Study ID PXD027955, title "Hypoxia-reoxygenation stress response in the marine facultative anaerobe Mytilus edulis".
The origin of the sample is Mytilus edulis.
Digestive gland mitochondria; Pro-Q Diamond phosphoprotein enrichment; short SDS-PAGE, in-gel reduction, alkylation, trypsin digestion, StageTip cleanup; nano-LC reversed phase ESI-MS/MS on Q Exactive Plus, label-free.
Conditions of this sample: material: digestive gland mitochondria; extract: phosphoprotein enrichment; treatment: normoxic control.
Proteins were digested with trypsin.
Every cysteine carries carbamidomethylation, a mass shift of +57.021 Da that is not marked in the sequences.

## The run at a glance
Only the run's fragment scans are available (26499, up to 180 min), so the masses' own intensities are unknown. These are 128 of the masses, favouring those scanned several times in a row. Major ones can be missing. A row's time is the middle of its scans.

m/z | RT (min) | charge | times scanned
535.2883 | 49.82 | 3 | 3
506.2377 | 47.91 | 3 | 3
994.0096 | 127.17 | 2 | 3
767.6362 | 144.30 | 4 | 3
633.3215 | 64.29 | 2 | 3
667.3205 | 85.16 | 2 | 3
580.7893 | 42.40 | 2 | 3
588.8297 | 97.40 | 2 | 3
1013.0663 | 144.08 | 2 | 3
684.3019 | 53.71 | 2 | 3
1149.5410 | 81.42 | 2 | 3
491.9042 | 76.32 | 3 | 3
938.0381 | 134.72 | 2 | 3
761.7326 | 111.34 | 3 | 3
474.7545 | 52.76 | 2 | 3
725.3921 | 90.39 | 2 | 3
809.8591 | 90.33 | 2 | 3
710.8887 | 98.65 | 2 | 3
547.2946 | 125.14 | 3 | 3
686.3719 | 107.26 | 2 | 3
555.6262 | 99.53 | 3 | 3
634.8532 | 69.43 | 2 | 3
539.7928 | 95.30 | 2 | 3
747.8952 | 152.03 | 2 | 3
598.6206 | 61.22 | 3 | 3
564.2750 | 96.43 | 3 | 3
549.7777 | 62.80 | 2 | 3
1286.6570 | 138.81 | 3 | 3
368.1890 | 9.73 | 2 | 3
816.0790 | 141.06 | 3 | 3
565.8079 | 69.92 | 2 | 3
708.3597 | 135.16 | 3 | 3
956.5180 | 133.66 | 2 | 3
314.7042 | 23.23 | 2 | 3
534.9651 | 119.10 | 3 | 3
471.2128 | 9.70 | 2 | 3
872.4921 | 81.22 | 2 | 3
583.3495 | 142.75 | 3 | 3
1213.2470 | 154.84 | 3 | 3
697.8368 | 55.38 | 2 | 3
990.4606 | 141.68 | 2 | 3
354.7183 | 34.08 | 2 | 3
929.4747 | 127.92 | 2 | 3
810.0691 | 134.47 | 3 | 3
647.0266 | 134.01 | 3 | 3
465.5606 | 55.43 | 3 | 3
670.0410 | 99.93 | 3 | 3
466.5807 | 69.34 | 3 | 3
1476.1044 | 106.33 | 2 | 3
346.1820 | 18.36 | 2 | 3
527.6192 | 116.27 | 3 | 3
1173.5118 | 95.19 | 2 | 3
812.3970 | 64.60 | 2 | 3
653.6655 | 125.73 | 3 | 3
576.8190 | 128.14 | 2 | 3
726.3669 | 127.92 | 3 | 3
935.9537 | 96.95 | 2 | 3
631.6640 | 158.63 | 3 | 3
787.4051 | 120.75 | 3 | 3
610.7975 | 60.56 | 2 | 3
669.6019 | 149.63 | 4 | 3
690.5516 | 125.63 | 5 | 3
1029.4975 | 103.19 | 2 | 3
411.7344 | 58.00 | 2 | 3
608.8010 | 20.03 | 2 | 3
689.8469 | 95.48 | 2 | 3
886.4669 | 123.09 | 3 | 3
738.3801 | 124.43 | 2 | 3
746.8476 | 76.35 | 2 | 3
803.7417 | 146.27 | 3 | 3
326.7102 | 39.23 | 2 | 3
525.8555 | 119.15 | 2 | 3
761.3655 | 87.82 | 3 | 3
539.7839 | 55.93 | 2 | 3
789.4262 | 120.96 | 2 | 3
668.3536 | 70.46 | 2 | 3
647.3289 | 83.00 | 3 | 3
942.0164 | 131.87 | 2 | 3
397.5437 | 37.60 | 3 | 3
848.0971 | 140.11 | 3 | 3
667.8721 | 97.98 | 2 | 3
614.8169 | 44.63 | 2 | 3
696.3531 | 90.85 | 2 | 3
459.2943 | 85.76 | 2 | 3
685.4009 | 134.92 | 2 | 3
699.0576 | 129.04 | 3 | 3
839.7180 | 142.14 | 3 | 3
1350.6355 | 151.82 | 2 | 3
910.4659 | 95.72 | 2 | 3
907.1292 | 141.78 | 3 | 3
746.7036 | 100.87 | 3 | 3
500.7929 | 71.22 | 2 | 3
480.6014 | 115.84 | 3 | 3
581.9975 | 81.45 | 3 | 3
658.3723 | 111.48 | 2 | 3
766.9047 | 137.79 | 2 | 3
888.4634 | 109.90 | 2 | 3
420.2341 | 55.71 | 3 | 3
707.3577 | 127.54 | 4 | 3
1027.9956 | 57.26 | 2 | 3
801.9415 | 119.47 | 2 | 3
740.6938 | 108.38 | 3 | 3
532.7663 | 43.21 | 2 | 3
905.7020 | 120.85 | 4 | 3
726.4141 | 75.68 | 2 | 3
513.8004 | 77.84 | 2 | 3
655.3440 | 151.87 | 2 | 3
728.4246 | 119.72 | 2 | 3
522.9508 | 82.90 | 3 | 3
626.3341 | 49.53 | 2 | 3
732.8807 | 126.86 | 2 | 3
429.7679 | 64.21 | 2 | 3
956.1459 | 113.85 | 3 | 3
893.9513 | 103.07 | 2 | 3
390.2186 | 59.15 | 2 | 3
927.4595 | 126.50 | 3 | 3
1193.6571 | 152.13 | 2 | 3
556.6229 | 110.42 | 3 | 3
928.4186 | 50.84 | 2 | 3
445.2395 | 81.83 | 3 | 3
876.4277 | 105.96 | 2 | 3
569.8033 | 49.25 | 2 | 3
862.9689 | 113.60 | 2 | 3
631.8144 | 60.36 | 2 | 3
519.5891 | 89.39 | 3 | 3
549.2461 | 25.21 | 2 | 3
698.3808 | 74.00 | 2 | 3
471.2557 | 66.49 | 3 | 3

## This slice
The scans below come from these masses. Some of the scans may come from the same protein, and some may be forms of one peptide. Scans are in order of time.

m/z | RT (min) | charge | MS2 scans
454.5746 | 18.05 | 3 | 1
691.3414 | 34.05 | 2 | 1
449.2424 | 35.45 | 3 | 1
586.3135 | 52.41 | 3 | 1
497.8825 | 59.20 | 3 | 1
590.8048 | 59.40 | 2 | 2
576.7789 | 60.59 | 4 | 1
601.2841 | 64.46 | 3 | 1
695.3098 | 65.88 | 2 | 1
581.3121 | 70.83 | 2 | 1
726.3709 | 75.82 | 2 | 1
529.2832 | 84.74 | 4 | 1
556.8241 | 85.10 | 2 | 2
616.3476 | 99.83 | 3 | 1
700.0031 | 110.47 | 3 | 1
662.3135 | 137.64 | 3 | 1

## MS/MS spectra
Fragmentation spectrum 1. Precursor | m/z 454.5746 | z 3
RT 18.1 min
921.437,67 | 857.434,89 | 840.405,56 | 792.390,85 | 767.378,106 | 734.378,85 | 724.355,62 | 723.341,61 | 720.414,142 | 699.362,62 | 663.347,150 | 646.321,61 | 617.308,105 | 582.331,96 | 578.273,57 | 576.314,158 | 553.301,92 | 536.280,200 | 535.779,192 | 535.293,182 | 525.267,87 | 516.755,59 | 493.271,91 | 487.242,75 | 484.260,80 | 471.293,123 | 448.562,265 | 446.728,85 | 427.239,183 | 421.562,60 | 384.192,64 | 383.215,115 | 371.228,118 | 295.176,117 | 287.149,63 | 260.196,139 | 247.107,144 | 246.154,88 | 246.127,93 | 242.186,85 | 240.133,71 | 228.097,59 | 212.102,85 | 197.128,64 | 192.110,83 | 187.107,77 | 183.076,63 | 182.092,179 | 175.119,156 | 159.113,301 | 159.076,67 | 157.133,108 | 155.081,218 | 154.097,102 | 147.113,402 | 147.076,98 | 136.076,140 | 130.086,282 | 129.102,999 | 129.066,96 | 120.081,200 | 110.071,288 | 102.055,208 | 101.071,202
Peptide candidates:
  QAIKEEQM[Oxidation]QIK (prob. 99%)
Fragment ions: 129.10 y(1)-H2O, 147.11 y(1), 130.09 y(1)-NH3, 102.06 imm(E), 101.07 a(1), 535.29 y(4), 182.09 b(2)-H2O, 663.35 y(5), 260.20 y(2), 471.29 y(4)-CH4SO, 371.23 y(3)-NH3, 295.18 b(3)-H2O, 553.30 b(5)-NH3, 493.27 y(8)-CH4SO++, 857.43 y(7)-CH4SO, 525.27 y(8)++, 242.19 y(2)-H2O, 792.39 y(6), 921.44 y(7), 183.08 b(2)-NH3, 699.36 b(6), 646.32 y(5)-NH3, 516.76 y(8)-NH3++

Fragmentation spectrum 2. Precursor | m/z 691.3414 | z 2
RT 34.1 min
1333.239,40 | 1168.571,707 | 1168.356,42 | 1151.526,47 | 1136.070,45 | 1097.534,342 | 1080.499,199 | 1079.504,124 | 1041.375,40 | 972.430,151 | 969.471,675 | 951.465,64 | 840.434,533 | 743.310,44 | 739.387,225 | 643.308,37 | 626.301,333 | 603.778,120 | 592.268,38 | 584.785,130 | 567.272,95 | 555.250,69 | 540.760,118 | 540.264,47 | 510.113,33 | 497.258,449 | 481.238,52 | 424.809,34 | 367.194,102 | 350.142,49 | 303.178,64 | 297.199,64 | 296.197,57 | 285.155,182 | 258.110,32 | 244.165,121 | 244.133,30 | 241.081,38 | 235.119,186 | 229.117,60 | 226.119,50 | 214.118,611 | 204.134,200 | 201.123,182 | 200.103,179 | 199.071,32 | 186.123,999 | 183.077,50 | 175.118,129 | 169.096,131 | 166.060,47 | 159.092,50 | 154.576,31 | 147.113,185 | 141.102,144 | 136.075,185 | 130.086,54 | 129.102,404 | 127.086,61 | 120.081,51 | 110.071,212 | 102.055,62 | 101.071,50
Peptide candidates:
  NVAQETLEGHQR (prob. 99%)
Fragment ions: 186.12 a(2), 1168.57 y(10), 969.47 y(8), 214.12 b(2), 840.43 y(7), 497.26 y(4), 1097.53 y(9), 626.30 y(5), 739.39 y(6), 110.07 imm(H), 1080.50 y(9)-NH3, 285.16 b(3), 200.10 AQ internal, 584.79 y(10)++, 175.12 y(1), 1079.50 b(10), 540.76 y(9)-NH3++, 951.47 y(8)-H2O, 303.18 y(2), 102.06 imm(E), 101.07 imm(Q), 1151.53 y(10)-NH3, 540.26 b(10)++, 643.31 b(6), 258.11 QE internal

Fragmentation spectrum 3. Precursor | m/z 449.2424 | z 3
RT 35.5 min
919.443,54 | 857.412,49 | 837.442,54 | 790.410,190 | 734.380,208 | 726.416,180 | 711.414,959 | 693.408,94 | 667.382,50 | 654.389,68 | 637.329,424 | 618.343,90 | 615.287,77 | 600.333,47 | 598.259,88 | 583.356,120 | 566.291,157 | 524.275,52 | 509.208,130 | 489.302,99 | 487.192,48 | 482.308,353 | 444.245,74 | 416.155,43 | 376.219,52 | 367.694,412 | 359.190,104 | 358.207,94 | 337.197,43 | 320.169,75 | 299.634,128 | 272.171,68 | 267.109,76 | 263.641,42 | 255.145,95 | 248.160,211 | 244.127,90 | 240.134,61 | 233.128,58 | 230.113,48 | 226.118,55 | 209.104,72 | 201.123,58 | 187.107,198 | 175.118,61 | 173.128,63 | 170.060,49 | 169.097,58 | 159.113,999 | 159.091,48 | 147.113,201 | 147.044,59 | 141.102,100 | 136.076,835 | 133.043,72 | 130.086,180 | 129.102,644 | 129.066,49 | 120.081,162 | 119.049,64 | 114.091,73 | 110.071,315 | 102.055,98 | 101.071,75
Peptide candidates:
  KAHYDLEIQTK (prob. 99%)
Fragment ions: 136.08 imm(Y), 129.10 y(1)-H2O, 110.07 imm(H), 248.16 y(2), 147.11 y(1), 130.09 y(1)-NH3, 299.63 b(5)-NH3++, 359.19 y(3)-NH3, 489.30 y(4), 102.06 imm(E), 358.21 y(3)-H2O, 618.34 y(5), 598.26 b(5)-NH3, 615.29 b(5), 320.17 b(3)-NH3, 101.07 imm(Q), 376.22 y(3), 857.41 b(7), 487.19 AHYD internal, 600.33 y(5)-H2O, 337.20 b(3), 416.16 HYD internal

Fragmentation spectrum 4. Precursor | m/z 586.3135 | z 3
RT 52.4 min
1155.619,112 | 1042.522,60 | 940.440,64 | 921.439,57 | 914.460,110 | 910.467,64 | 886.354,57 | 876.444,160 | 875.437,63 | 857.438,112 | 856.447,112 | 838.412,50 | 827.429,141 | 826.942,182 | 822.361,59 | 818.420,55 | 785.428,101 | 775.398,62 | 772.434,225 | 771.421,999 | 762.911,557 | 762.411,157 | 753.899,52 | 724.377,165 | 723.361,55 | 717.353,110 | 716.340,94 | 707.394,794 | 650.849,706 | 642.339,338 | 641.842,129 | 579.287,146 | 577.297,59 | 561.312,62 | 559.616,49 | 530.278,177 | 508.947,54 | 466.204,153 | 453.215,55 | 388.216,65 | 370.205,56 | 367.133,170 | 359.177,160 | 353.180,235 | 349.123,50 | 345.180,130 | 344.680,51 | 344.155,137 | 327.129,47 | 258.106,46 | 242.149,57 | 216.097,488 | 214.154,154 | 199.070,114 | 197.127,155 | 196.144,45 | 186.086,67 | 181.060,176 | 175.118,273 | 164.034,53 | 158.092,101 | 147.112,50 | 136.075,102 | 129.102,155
Peptide candidates:
  SQQIQLQEQEITRR (prob. 90%)
Fragment ions: 771.42 y(12)++, 707.39 y(11)++, 650.85 y(10)++, 762.91 y(12)-NH3++, 216.10 b(2), 642.34 y(10)-NH3++, 175.12 y(1), 826.94 y(13)-NH3++, 530.28 y(8)++, 762.41 y(12)-H2O++, 214.15 QI-CO internal, 344.16 b(3), 641.84 y(10)-H2O++, 199.07 b(2)-NH3, 914.46 y(7)-NH3, 158.09 y(1)-NH3, 785.43 y(6)-NH3, 1042.52 y(8)-NH3, 242.15 QI internal, 370.21 QQI internal, 327.13 b(3)-NH3, 258.11 QE internal

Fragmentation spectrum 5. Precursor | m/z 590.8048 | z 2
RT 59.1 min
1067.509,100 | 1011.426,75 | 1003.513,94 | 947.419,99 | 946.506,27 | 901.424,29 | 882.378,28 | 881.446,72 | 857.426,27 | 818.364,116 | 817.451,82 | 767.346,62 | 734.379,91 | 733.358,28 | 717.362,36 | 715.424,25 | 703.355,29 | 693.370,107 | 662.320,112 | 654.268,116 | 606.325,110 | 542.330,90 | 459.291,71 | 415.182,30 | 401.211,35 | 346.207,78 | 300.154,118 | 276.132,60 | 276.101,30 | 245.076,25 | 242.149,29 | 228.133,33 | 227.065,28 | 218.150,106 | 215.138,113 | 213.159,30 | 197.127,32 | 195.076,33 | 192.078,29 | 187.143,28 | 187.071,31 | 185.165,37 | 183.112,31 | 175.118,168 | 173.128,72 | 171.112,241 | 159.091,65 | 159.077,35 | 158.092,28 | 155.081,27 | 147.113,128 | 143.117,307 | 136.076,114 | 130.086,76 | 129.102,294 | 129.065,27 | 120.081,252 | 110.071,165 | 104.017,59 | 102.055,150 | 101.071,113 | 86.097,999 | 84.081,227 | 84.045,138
Peptide candidates:
  IGEFQM[Oxidation]IQAK (prob. 99%)
Fragment ions: 86.10 imm(L/I), 143.12 a(2), 129.10 y(1)-H2O, 120.08 imm(F), 171.11 b(2), 84.08 imm(K-NH3), 102.06 imm(E), 84.05 imm(E-H2O), 147.11 y(1), 300.15 b(3), 818.36 b(7)-NH3, 101.07 imm(Q), 606.33 y(5), 218.15 y(2), 1067.51 y(9), 1003.51 y(9)-CH4SO, 734.38 y(6), 542.33 y(5)-CH4SO, 817.45 y(7)-CH4SO, 346.21 y(3), 130.09 y(1)-NH3, 881.45 y(7), 459.29 y(4), 276.13 FQ internal, 717.36 y(6)-NH3, 159.08 GE-CO internal, 187.07 GE internal, 276.10 QM[Oxidation] internal, 242.15 IQ internal

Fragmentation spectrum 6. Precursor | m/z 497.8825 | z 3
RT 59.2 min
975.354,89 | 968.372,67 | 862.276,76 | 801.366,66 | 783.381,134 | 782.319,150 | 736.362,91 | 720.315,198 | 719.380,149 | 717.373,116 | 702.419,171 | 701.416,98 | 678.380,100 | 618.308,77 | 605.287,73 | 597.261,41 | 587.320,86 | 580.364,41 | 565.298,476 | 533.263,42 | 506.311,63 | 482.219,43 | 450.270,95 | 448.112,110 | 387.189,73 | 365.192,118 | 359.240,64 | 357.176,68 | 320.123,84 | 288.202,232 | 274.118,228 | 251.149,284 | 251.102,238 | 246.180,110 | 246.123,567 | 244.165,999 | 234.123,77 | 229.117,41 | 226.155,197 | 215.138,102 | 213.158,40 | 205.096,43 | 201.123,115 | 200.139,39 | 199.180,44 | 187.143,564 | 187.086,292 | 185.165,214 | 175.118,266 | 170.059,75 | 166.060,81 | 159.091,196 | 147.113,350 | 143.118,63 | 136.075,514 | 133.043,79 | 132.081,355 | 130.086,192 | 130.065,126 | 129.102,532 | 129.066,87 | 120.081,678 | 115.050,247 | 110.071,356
Peptide candidates:
  SWLHNYCDGDPK (prob. 90%)
Fragment ions: 244.17 y(2), 246.12 a(2), 129.10 y(1)-H2O, 136.08 imm(Y), 110.07 imm(H), 147.11 y(1), 274.12 b(2), 226.16 y(2)-H2O, 159.09 imm(W), 130.09 y(1)-NH3, 365.19 LHN internal, 448.11 CDGD internal, 133.04 imm(C(cam)), 968.37 y(8), 801.37 b(6)

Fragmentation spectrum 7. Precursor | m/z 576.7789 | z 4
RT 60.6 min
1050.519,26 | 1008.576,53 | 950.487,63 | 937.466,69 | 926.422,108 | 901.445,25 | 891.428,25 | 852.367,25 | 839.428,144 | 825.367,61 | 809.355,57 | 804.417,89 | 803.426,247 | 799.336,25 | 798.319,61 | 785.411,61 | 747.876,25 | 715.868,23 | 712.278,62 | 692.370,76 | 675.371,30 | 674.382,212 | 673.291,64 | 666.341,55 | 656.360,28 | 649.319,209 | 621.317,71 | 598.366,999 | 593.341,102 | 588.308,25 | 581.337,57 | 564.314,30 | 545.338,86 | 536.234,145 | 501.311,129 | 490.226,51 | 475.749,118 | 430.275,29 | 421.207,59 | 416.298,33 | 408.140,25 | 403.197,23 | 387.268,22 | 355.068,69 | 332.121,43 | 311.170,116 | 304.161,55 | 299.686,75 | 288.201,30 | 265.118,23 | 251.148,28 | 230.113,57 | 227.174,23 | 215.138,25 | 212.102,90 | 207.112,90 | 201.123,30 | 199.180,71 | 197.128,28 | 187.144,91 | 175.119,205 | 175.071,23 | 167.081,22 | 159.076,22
Peptide candidates:
  KYEDICPSTHNM[Oxidation]NVPNVIR selected as M+1 (prob. 98%)
Fragment ions: 598.37 y(5), 649.32 b(5), 175.12 y(1), 536.23 b(4), 501.31 y(4), 311.17 NVP internal, 212.10 PN internal, 299.69 y(5)++, 673.29 b(11)++, 421.21 b(3), 809.36 b(6), 581.34 y(5)-NH3, 288.20 y(2), 197.13 VP internal, 747.88 y(13)++, 408.14 YED internal, 403.20 b(3)-H2O, 387.27 y(3)

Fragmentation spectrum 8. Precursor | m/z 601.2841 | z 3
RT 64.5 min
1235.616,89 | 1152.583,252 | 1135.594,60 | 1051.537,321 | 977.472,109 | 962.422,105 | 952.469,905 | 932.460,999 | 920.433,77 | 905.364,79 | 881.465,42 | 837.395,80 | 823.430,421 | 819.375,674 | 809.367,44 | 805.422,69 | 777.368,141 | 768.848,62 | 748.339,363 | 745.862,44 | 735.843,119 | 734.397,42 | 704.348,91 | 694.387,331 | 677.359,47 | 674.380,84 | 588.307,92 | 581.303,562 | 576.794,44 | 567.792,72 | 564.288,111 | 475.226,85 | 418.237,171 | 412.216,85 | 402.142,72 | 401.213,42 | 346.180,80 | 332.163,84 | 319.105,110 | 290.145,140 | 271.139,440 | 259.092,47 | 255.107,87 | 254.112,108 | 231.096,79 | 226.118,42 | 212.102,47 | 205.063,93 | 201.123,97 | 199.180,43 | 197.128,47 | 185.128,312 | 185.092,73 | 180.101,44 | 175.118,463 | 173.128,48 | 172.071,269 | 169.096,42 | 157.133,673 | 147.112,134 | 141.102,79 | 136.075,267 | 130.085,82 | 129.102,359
Peptide candidates:
  AIM[Oxidation]GNM[Oxidation]TVEEIYKDR (prob. 99%)
Fragment ions: 952.47 y(7), 157.13 a(2), 581.30 y(4), 175.12 y(1), 823.43 y(6), 748.34 b(13)-NH3++, 694.39 y(5), 1051.54 y(8), 185.13 b(2), 172.07 GN internal, 136.08 imm(Y), 1152.58 y(9), 418.24 y(3), 777.37 y(13)-CH4SO++, 290.15 y(2), 735.84 y(12)++, 319.11 M[Oxidation]GN internal, 201.12 TV internal, 205.06 M[Oxidation]G internal, 1235.62 y(10)-CH4SO, 412.22 y(6)++, 332.16 b(3), 231.10 EE-CO internal, 567.79 y(9)-H2O++, 805.42 y(6)-H2O, 173.13 TV-CO internal, 677.36 y(5)-NH3, 259.09 EE internal, 576.79 y(9)++, 809.37 y(13)++, 401.21 y(3)-NH3

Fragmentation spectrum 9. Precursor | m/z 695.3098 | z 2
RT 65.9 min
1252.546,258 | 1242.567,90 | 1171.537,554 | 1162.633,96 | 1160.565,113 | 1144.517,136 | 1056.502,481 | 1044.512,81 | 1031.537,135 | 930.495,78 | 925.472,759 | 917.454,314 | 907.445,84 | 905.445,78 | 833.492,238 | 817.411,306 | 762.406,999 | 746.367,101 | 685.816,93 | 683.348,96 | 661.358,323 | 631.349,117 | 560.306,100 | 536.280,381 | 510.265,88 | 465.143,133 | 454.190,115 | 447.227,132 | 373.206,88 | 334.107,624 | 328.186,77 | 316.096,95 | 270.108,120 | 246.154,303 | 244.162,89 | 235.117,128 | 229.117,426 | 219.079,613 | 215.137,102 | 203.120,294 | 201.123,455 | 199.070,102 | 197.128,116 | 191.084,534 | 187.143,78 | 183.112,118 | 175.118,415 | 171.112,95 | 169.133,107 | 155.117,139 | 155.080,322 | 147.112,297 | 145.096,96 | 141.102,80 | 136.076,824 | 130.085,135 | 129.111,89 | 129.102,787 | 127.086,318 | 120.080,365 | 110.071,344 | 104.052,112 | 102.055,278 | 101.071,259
Peptide candidates:
  M[Oxidation]ADMYTTLNASR (prob. 99%)
Fragment ions: 762.41 y(7), 136.08 imm(Y), 925.47 y(8), 334.11 b(3), 219.08 b(2), 1171.54 y(10), 191.08 a(2), 1056.50 y(9), 175.12 y(1), 661.36 y(6), 155.08 b(2)-CH4SO, 465.14 b(4), 447.23 y(4), 270.11 b(3)-CH4SO, 197.13 TL-H2O internal, 104.05 imm(M), 215.14 TL internal, 560.31 y(5), 316.10 b(3)-H2O, 1242.57 y(11), 129.11 imm(R), 907.45 y(8)-H2O, 187.14 TL-CO internal

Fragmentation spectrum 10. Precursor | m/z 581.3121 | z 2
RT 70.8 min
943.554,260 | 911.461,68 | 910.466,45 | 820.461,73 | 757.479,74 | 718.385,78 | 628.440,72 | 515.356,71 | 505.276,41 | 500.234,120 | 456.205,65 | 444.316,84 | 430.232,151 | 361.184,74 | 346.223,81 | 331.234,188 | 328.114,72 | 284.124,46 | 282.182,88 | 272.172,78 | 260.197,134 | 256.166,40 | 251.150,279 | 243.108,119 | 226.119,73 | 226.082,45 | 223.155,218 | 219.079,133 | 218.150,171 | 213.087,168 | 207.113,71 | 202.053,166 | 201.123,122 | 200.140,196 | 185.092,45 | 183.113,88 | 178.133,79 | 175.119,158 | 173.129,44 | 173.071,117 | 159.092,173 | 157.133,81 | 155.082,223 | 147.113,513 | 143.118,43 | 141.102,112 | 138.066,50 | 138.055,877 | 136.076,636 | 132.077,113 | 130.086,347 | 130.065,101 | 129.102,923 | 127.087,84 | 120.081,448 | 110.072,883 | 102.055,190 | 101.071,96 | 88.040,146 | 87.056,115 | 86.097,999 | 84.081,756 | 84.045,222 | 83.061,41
Peptide candidates:
  AM[Oxidation]GEELAIAIK (prob. 99%)
Fragment ions: 86.10 imm(L/I), 129.10 y(1)-H2O, 84.08 imm(K-NH3), 147.11 y(1), 130.09 y(1)-NH3, 943.55 y(9), 155.08 b(2)-CH4SO, 84.05 imm(E-H2O), 102.06 imm(E), 331.23 y(3), 260.20 y(2), 219.08 b(2), 444.32 y(4), 757.48 y(7), 628.44 y(6), 515.36 y(5), 256.17 AIA internal

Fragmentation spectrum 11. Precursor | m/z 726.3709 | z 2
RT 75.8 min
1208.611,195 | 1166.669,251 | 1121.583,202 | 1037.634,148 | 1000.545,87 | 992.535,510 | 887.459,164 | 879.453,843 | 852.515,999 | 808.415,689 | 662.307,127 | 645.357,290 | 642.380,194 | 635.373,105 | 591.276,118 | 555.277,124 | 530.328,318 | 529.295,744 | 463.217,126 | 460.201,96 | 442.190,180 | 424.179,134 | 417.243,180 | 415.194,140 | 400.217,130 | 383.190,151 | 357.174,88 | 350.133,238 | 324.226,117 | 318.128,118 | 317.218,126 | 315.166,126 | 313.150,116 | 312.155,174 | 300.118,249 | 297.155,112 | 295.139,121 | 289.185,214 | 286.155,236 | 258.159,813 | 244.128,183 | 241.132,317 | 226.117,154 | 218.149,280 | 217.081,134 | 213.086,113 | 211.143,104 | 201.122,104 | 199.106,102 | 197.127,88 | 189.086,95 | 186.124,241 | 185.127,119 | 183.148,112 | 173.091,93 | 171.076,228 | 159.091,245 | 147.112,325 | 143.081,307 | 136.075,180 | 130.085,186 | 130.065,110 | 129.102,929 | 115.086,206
Peptide candidates:
  AATSELAYDLQAAK (prob. 99%)
Fragment ions: 129.10 y(1)-H2O, 879.45 y(8), 808.42 y(7), 992.54 y(9), 147.11 y(1), 530.33 y(5), 143.08 b(2), 645.36 y(6), 218.15 y(2), 300.12 TSE-H2O internal, 350.13 AYD internal, 289.19 y(3), 115.09 a(2), 1121.58 y(10), 1208.61 y(11), 130.09 y(1)-NH3, 244.13 b(3), 417.24 y(4), 442.19 b(5)-H2O, 136.08 imm(Y), 226.12 b(3)-H2O, 400.22 y(4)-NH3, 463.22 LAYD internal, 555.28 b(6)-H2O, 318.13 TSE internal, 313.15 b(4)-H2O, 201.12 y(2)-NH3, 460.20 b(5), 357.17 DLQ internal

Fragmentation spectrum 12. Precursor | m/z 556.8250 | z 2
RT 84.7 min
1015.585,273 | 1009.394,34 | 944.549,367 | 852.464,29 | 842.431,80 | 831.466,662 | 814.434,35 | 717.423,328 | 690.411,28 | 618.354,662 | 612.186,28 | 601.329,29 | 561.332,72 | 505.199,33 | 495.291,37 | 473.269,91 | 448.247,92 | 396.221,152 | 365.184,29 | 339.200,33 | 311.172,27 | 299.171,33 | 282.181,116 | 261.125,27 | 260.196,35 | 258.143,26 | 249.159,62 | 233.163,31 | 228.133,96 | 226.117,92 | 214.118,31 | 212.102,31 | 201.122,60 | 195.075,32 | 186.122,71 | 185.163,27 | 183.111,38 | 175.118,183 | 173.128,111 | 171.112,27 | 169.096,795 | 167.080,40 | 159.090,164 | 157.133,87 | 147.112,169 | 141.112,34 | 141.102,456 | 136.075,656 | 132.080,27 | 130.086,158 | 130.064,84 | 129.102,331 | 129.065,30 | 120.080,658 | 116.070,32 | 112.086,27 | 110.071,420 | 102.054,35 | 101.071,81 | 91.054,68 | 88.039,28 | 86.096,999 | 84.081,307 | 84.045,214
Peptide candidates: not identified

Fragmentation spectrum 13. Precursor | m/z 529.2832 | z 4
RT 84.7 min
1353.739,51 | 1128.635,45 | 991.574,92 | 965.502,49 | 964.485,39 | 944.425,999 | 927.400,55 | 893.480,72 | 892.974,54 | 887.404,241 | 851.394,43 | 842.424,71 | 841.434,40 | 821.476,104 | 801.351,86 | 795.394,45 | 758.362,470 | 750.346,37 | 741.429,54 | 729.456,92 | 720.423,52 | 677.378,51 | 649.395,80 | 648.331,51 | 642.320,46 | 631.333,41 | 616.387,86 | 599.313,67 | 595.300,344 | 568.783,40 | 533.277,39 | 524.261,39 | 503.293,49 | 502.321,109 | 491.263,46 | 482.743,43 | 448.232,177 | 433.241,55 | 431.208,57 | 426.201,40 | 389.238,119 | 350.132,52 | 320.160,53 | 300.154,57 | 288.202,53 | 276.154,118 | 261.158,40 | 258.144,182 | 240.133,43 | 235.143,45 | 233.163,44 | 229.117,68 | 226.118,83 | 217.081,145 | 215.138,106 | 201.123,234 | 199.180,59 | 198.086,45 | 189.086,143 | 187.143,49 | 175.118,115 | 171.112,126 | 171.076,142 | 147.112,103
Peptide candidates:
  TDITSDKPQHGITAFLIEK (prob. 99%)
Fragment ions: 258.14 y(2)-H2O, 217.08 b(2), 189.09 a(2), 389.24 y(3), 276.15 y(2), 502.32 y(4), 821.48 y(7), 147.11 y(1), 991.57 y(9), 649.40 y(5), 893.48 y(16)++ 13C, 431.21 b(4), 433.24 ITAF internal, 892.97 y(16)++, 741.43 y(13)++, 320.16 TAF internal, 720.42 y(6), 1353.74 y(12), 677.38 y(12)++, 1128.64 y(10), 533.28 PQHGI internal

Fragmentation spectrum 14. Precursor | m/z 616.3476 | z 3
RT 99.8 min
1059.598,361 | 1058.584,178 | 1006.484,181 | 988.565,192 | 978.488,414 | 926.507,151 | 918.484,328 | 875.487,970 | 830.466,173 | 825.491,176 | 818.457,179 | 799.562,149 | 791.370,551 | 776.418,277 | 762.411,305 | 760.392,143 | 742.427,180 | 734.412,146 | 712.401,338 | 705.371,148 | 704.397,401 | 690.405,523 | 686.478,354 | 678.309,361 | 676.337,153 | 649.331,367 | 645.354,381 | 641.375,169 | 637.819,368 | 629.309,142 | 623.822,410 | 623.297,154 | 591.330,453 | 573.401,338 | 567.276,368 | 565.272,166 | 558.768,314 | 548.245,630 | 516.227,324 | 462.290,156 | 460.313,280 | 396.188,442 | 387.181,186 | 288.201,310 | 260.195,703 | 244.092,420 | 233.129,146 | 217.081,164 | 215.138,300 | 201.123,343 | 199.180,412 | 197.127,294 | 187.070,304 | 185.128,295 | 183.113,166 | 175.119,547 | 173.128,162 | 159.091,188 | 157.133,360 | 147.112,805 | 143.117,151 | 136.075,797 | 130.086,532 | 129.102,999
Peptide candidates:
  DRFEKDEQLLITVIK (prob. 99%)
Fragment ions: 129.10 y(1)-H2O, 147.11 y(1), 260.20 y(2), 548.25 b(4), 791.37 b(6), 130.09 y(1)-NH3, 396.19 b(6)++, 637.82 b(10)++, 686.48 y(6), 573.40 y(5), 516.23 b(8)-NH3++, 460.31 y(4), 387.18 b(6)-H2O++, 676.34 b(5), 799.56 y(7), 629.31 b(10)-NH3++

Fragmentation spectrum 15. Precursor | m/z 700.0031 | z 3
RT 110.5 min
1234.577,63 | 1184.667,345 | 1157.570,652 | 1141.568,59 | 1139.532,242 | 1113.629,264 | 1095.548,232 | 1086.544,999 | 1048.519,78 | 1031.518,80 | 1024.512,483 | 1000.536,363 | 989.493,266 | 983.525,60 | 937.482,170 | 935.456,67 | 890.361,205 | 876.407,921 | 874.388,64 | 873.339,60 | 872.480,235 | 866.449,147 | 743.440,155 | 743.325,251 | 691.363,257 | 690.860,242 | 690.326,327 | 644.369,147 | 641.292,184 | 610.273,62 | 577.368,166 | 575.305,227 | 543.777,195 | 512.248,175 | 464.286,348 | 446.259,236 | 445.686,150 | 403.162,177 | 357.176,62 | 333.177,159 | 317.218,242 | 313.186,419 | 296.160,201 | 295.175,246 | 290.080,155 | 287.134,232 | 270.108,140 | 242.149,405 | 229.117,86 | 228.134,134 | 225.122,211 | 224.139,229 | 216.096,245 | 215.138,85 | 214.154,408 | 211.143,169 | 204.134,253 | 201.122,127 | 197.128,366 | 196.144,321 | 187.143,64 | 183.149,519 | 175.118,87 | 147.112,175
Peptide candidates:
  IQGSNQDM[Oxidation]LASACELFLGK (prob. 99%)
Fragment ions: 1024.51 y(9), 214.15 a(2), 242.15 b(2), 464.29 y(4), 204.13 y(2), 743.33 b(7), 317.22 y(3), 1095.55 y(10), 224.14 b(2)-H2O, 225.12 b(2)-NH3, 890.36 b(8), 403.16 CEL internal, 147.11 y(1), 937.48 y(8), 577.37 y(5), 866.45 y(7), 873.34 b(8)-NH3

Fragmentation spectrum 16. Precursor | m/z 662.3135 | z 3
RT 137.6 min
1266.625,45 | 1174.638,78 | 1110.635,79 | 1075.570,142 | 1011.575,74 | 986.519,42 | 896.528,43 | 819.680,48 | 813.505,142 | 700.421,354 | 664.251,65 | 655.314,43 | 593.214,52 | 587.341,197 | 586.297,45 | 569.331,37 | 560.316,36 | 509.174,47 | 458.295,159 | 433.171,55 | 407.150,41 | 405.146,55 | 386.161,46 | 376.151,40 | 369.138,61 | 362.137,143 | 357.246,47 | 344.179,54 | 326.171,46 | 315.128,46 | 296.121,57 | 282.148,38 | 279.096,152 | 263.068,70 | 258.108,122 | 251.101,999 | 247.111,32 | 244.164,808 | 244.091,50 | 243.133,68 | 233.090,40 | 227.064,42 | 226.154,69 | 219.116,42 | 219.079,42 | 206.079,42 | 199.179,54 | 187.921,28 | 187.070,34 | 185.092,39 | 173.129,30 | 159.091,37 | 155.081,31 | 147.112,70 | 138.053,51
Peptide candidates:
  DYQDAAM[Oxidation]VDM[Oxidation]ILETLPK (prob. 99%)
Fragment ions: 251.10 a(2), 244.16 y(2), 700.42 y(6), 587.34 y(5), 458.30 y(4), 279.10 b(2), 362.14 M[Oxidation]VD internal, 1075.57 y(9), 813.51 y(7), 258.11 DAA internal, 1110.64 y(10)-CH4SO, 1174.64 y(10), 263.07 DM[Oxidation] internal, 147.11 y(1), 226.15 y(2)-H2O, 243.13 LE internal, 664.25 b(6), 433.17 AM[Oxidation]VD internal, 344.18 LET internal, 593.21 b(5), 244.09 QD internal, 357.25 y(3), 509.17 M[Oxidation]VDM[Oxidation] internal, 326.17 LET-H2O internal, 315.13 QDA internal, 219.08 AM[Oxidation] internal, 219.12 M[Oxidation]V-CO internal, 407.15 b(3), 376.15 DM[Oxidation]I internal, 569.33 y(5)-H2O, 187.07 DA internal, 247.11 M[Oxidation]V internal

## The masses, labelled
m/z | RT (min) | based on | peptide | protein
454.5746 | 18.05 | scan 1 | QAIKEEQM[Oxidation]QIK | FLOT (A0A8S3UFP1)
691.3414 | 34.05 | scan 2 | NVAQETLEGHQR | FLOT (A0A8S3UFP1)
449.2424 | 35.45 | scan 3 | KAHYDLEIQTK | FLOT (A0A8S3UFP1)
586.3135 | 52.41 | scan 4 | SQQIQLQEQEITRR | FLOT (A0A8S3UFP1)
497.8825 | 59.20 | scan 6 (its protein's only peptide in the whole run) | SWLHNYCDGDPK | Ethylmalonyl-CoA decarboxylase (A0A8S3QHA6) (rests on one peptide)
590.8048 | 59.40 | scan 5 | IGEFQM[Oxidation]IQAK | Isovaleryl-CoA dehydrogenase, mitochondrial (A0A8S3V1L6)
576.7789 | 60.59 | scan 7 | KYEDICPSTHNM[Oxidation]NVPNVIR selected as M+1 | Eukaryotic translation initiation factor 5A (A0A8S3PS95)
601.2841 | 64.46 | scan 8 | AIM[Oxidation]GNM[Oxidation]TVEEIYKDR | FLOT (A0A8S3UFP1)
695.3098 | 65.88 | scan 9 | M[Oxidation]ADMYTTLNASR | Isovaleryl-CoA dehydrogenase, mitochondrial (A0A8S3V1L6)
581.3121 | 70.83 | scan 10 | AM[Oxidation]GEELAIAIK | Eukaryotic translation initiation factor 5A (A0A8S3PS95)
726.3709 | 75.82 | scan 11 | AATSELAYDLQAAK | FLOT (A0A8S3UFP1)
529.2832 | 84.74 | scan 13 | TDITSDKPQHGITAFLIEK | Isovaleryl-CoA dehydrogenase, mitochondrial (A0A8S3V1L6)
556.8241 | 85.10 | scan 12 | unassigned | -
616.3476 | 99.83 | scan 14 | DRFEKDEQLLITVIK | Eukaryotic translation initiation factor 5A (A0A8S3PS95)
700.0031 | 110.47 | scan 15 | IQGSNQDM[Oxidation]LASACELFLGK | FLOT (A0A8S3UFP1)
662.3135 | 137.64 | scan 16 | DYQDAAM[Oxidation]VDM[Oxidation]ILETLPK | FLOT (A0A8S3UFP1)

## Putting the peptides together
- Scans 1, 2, 3, 4, 8, 11, 15 and 16: 8 peptides of FLOT (MEDL_56872, A0A8S3UFP1). These scans cover residues 68-86, 93-119, 247-271, 274-284, 289-302 and 374-390 of its 453 residues.
- Scans 5, 9 and 13: 3 peptides of Isovaleryl-CoA dehydrogenase, mitochondrial (MEDL_60500, A0A8S3V1L6). These scans cover residues 211-229 and 338-359 of its 433 residues.
- Scans 7, 10 and 14: 3 peptides of Eukaryotic translation initiation factor 5A (MEDL_1677, A0A8S3PS95). These scans cover residues 91-109 and 148-173 of its 177 residues.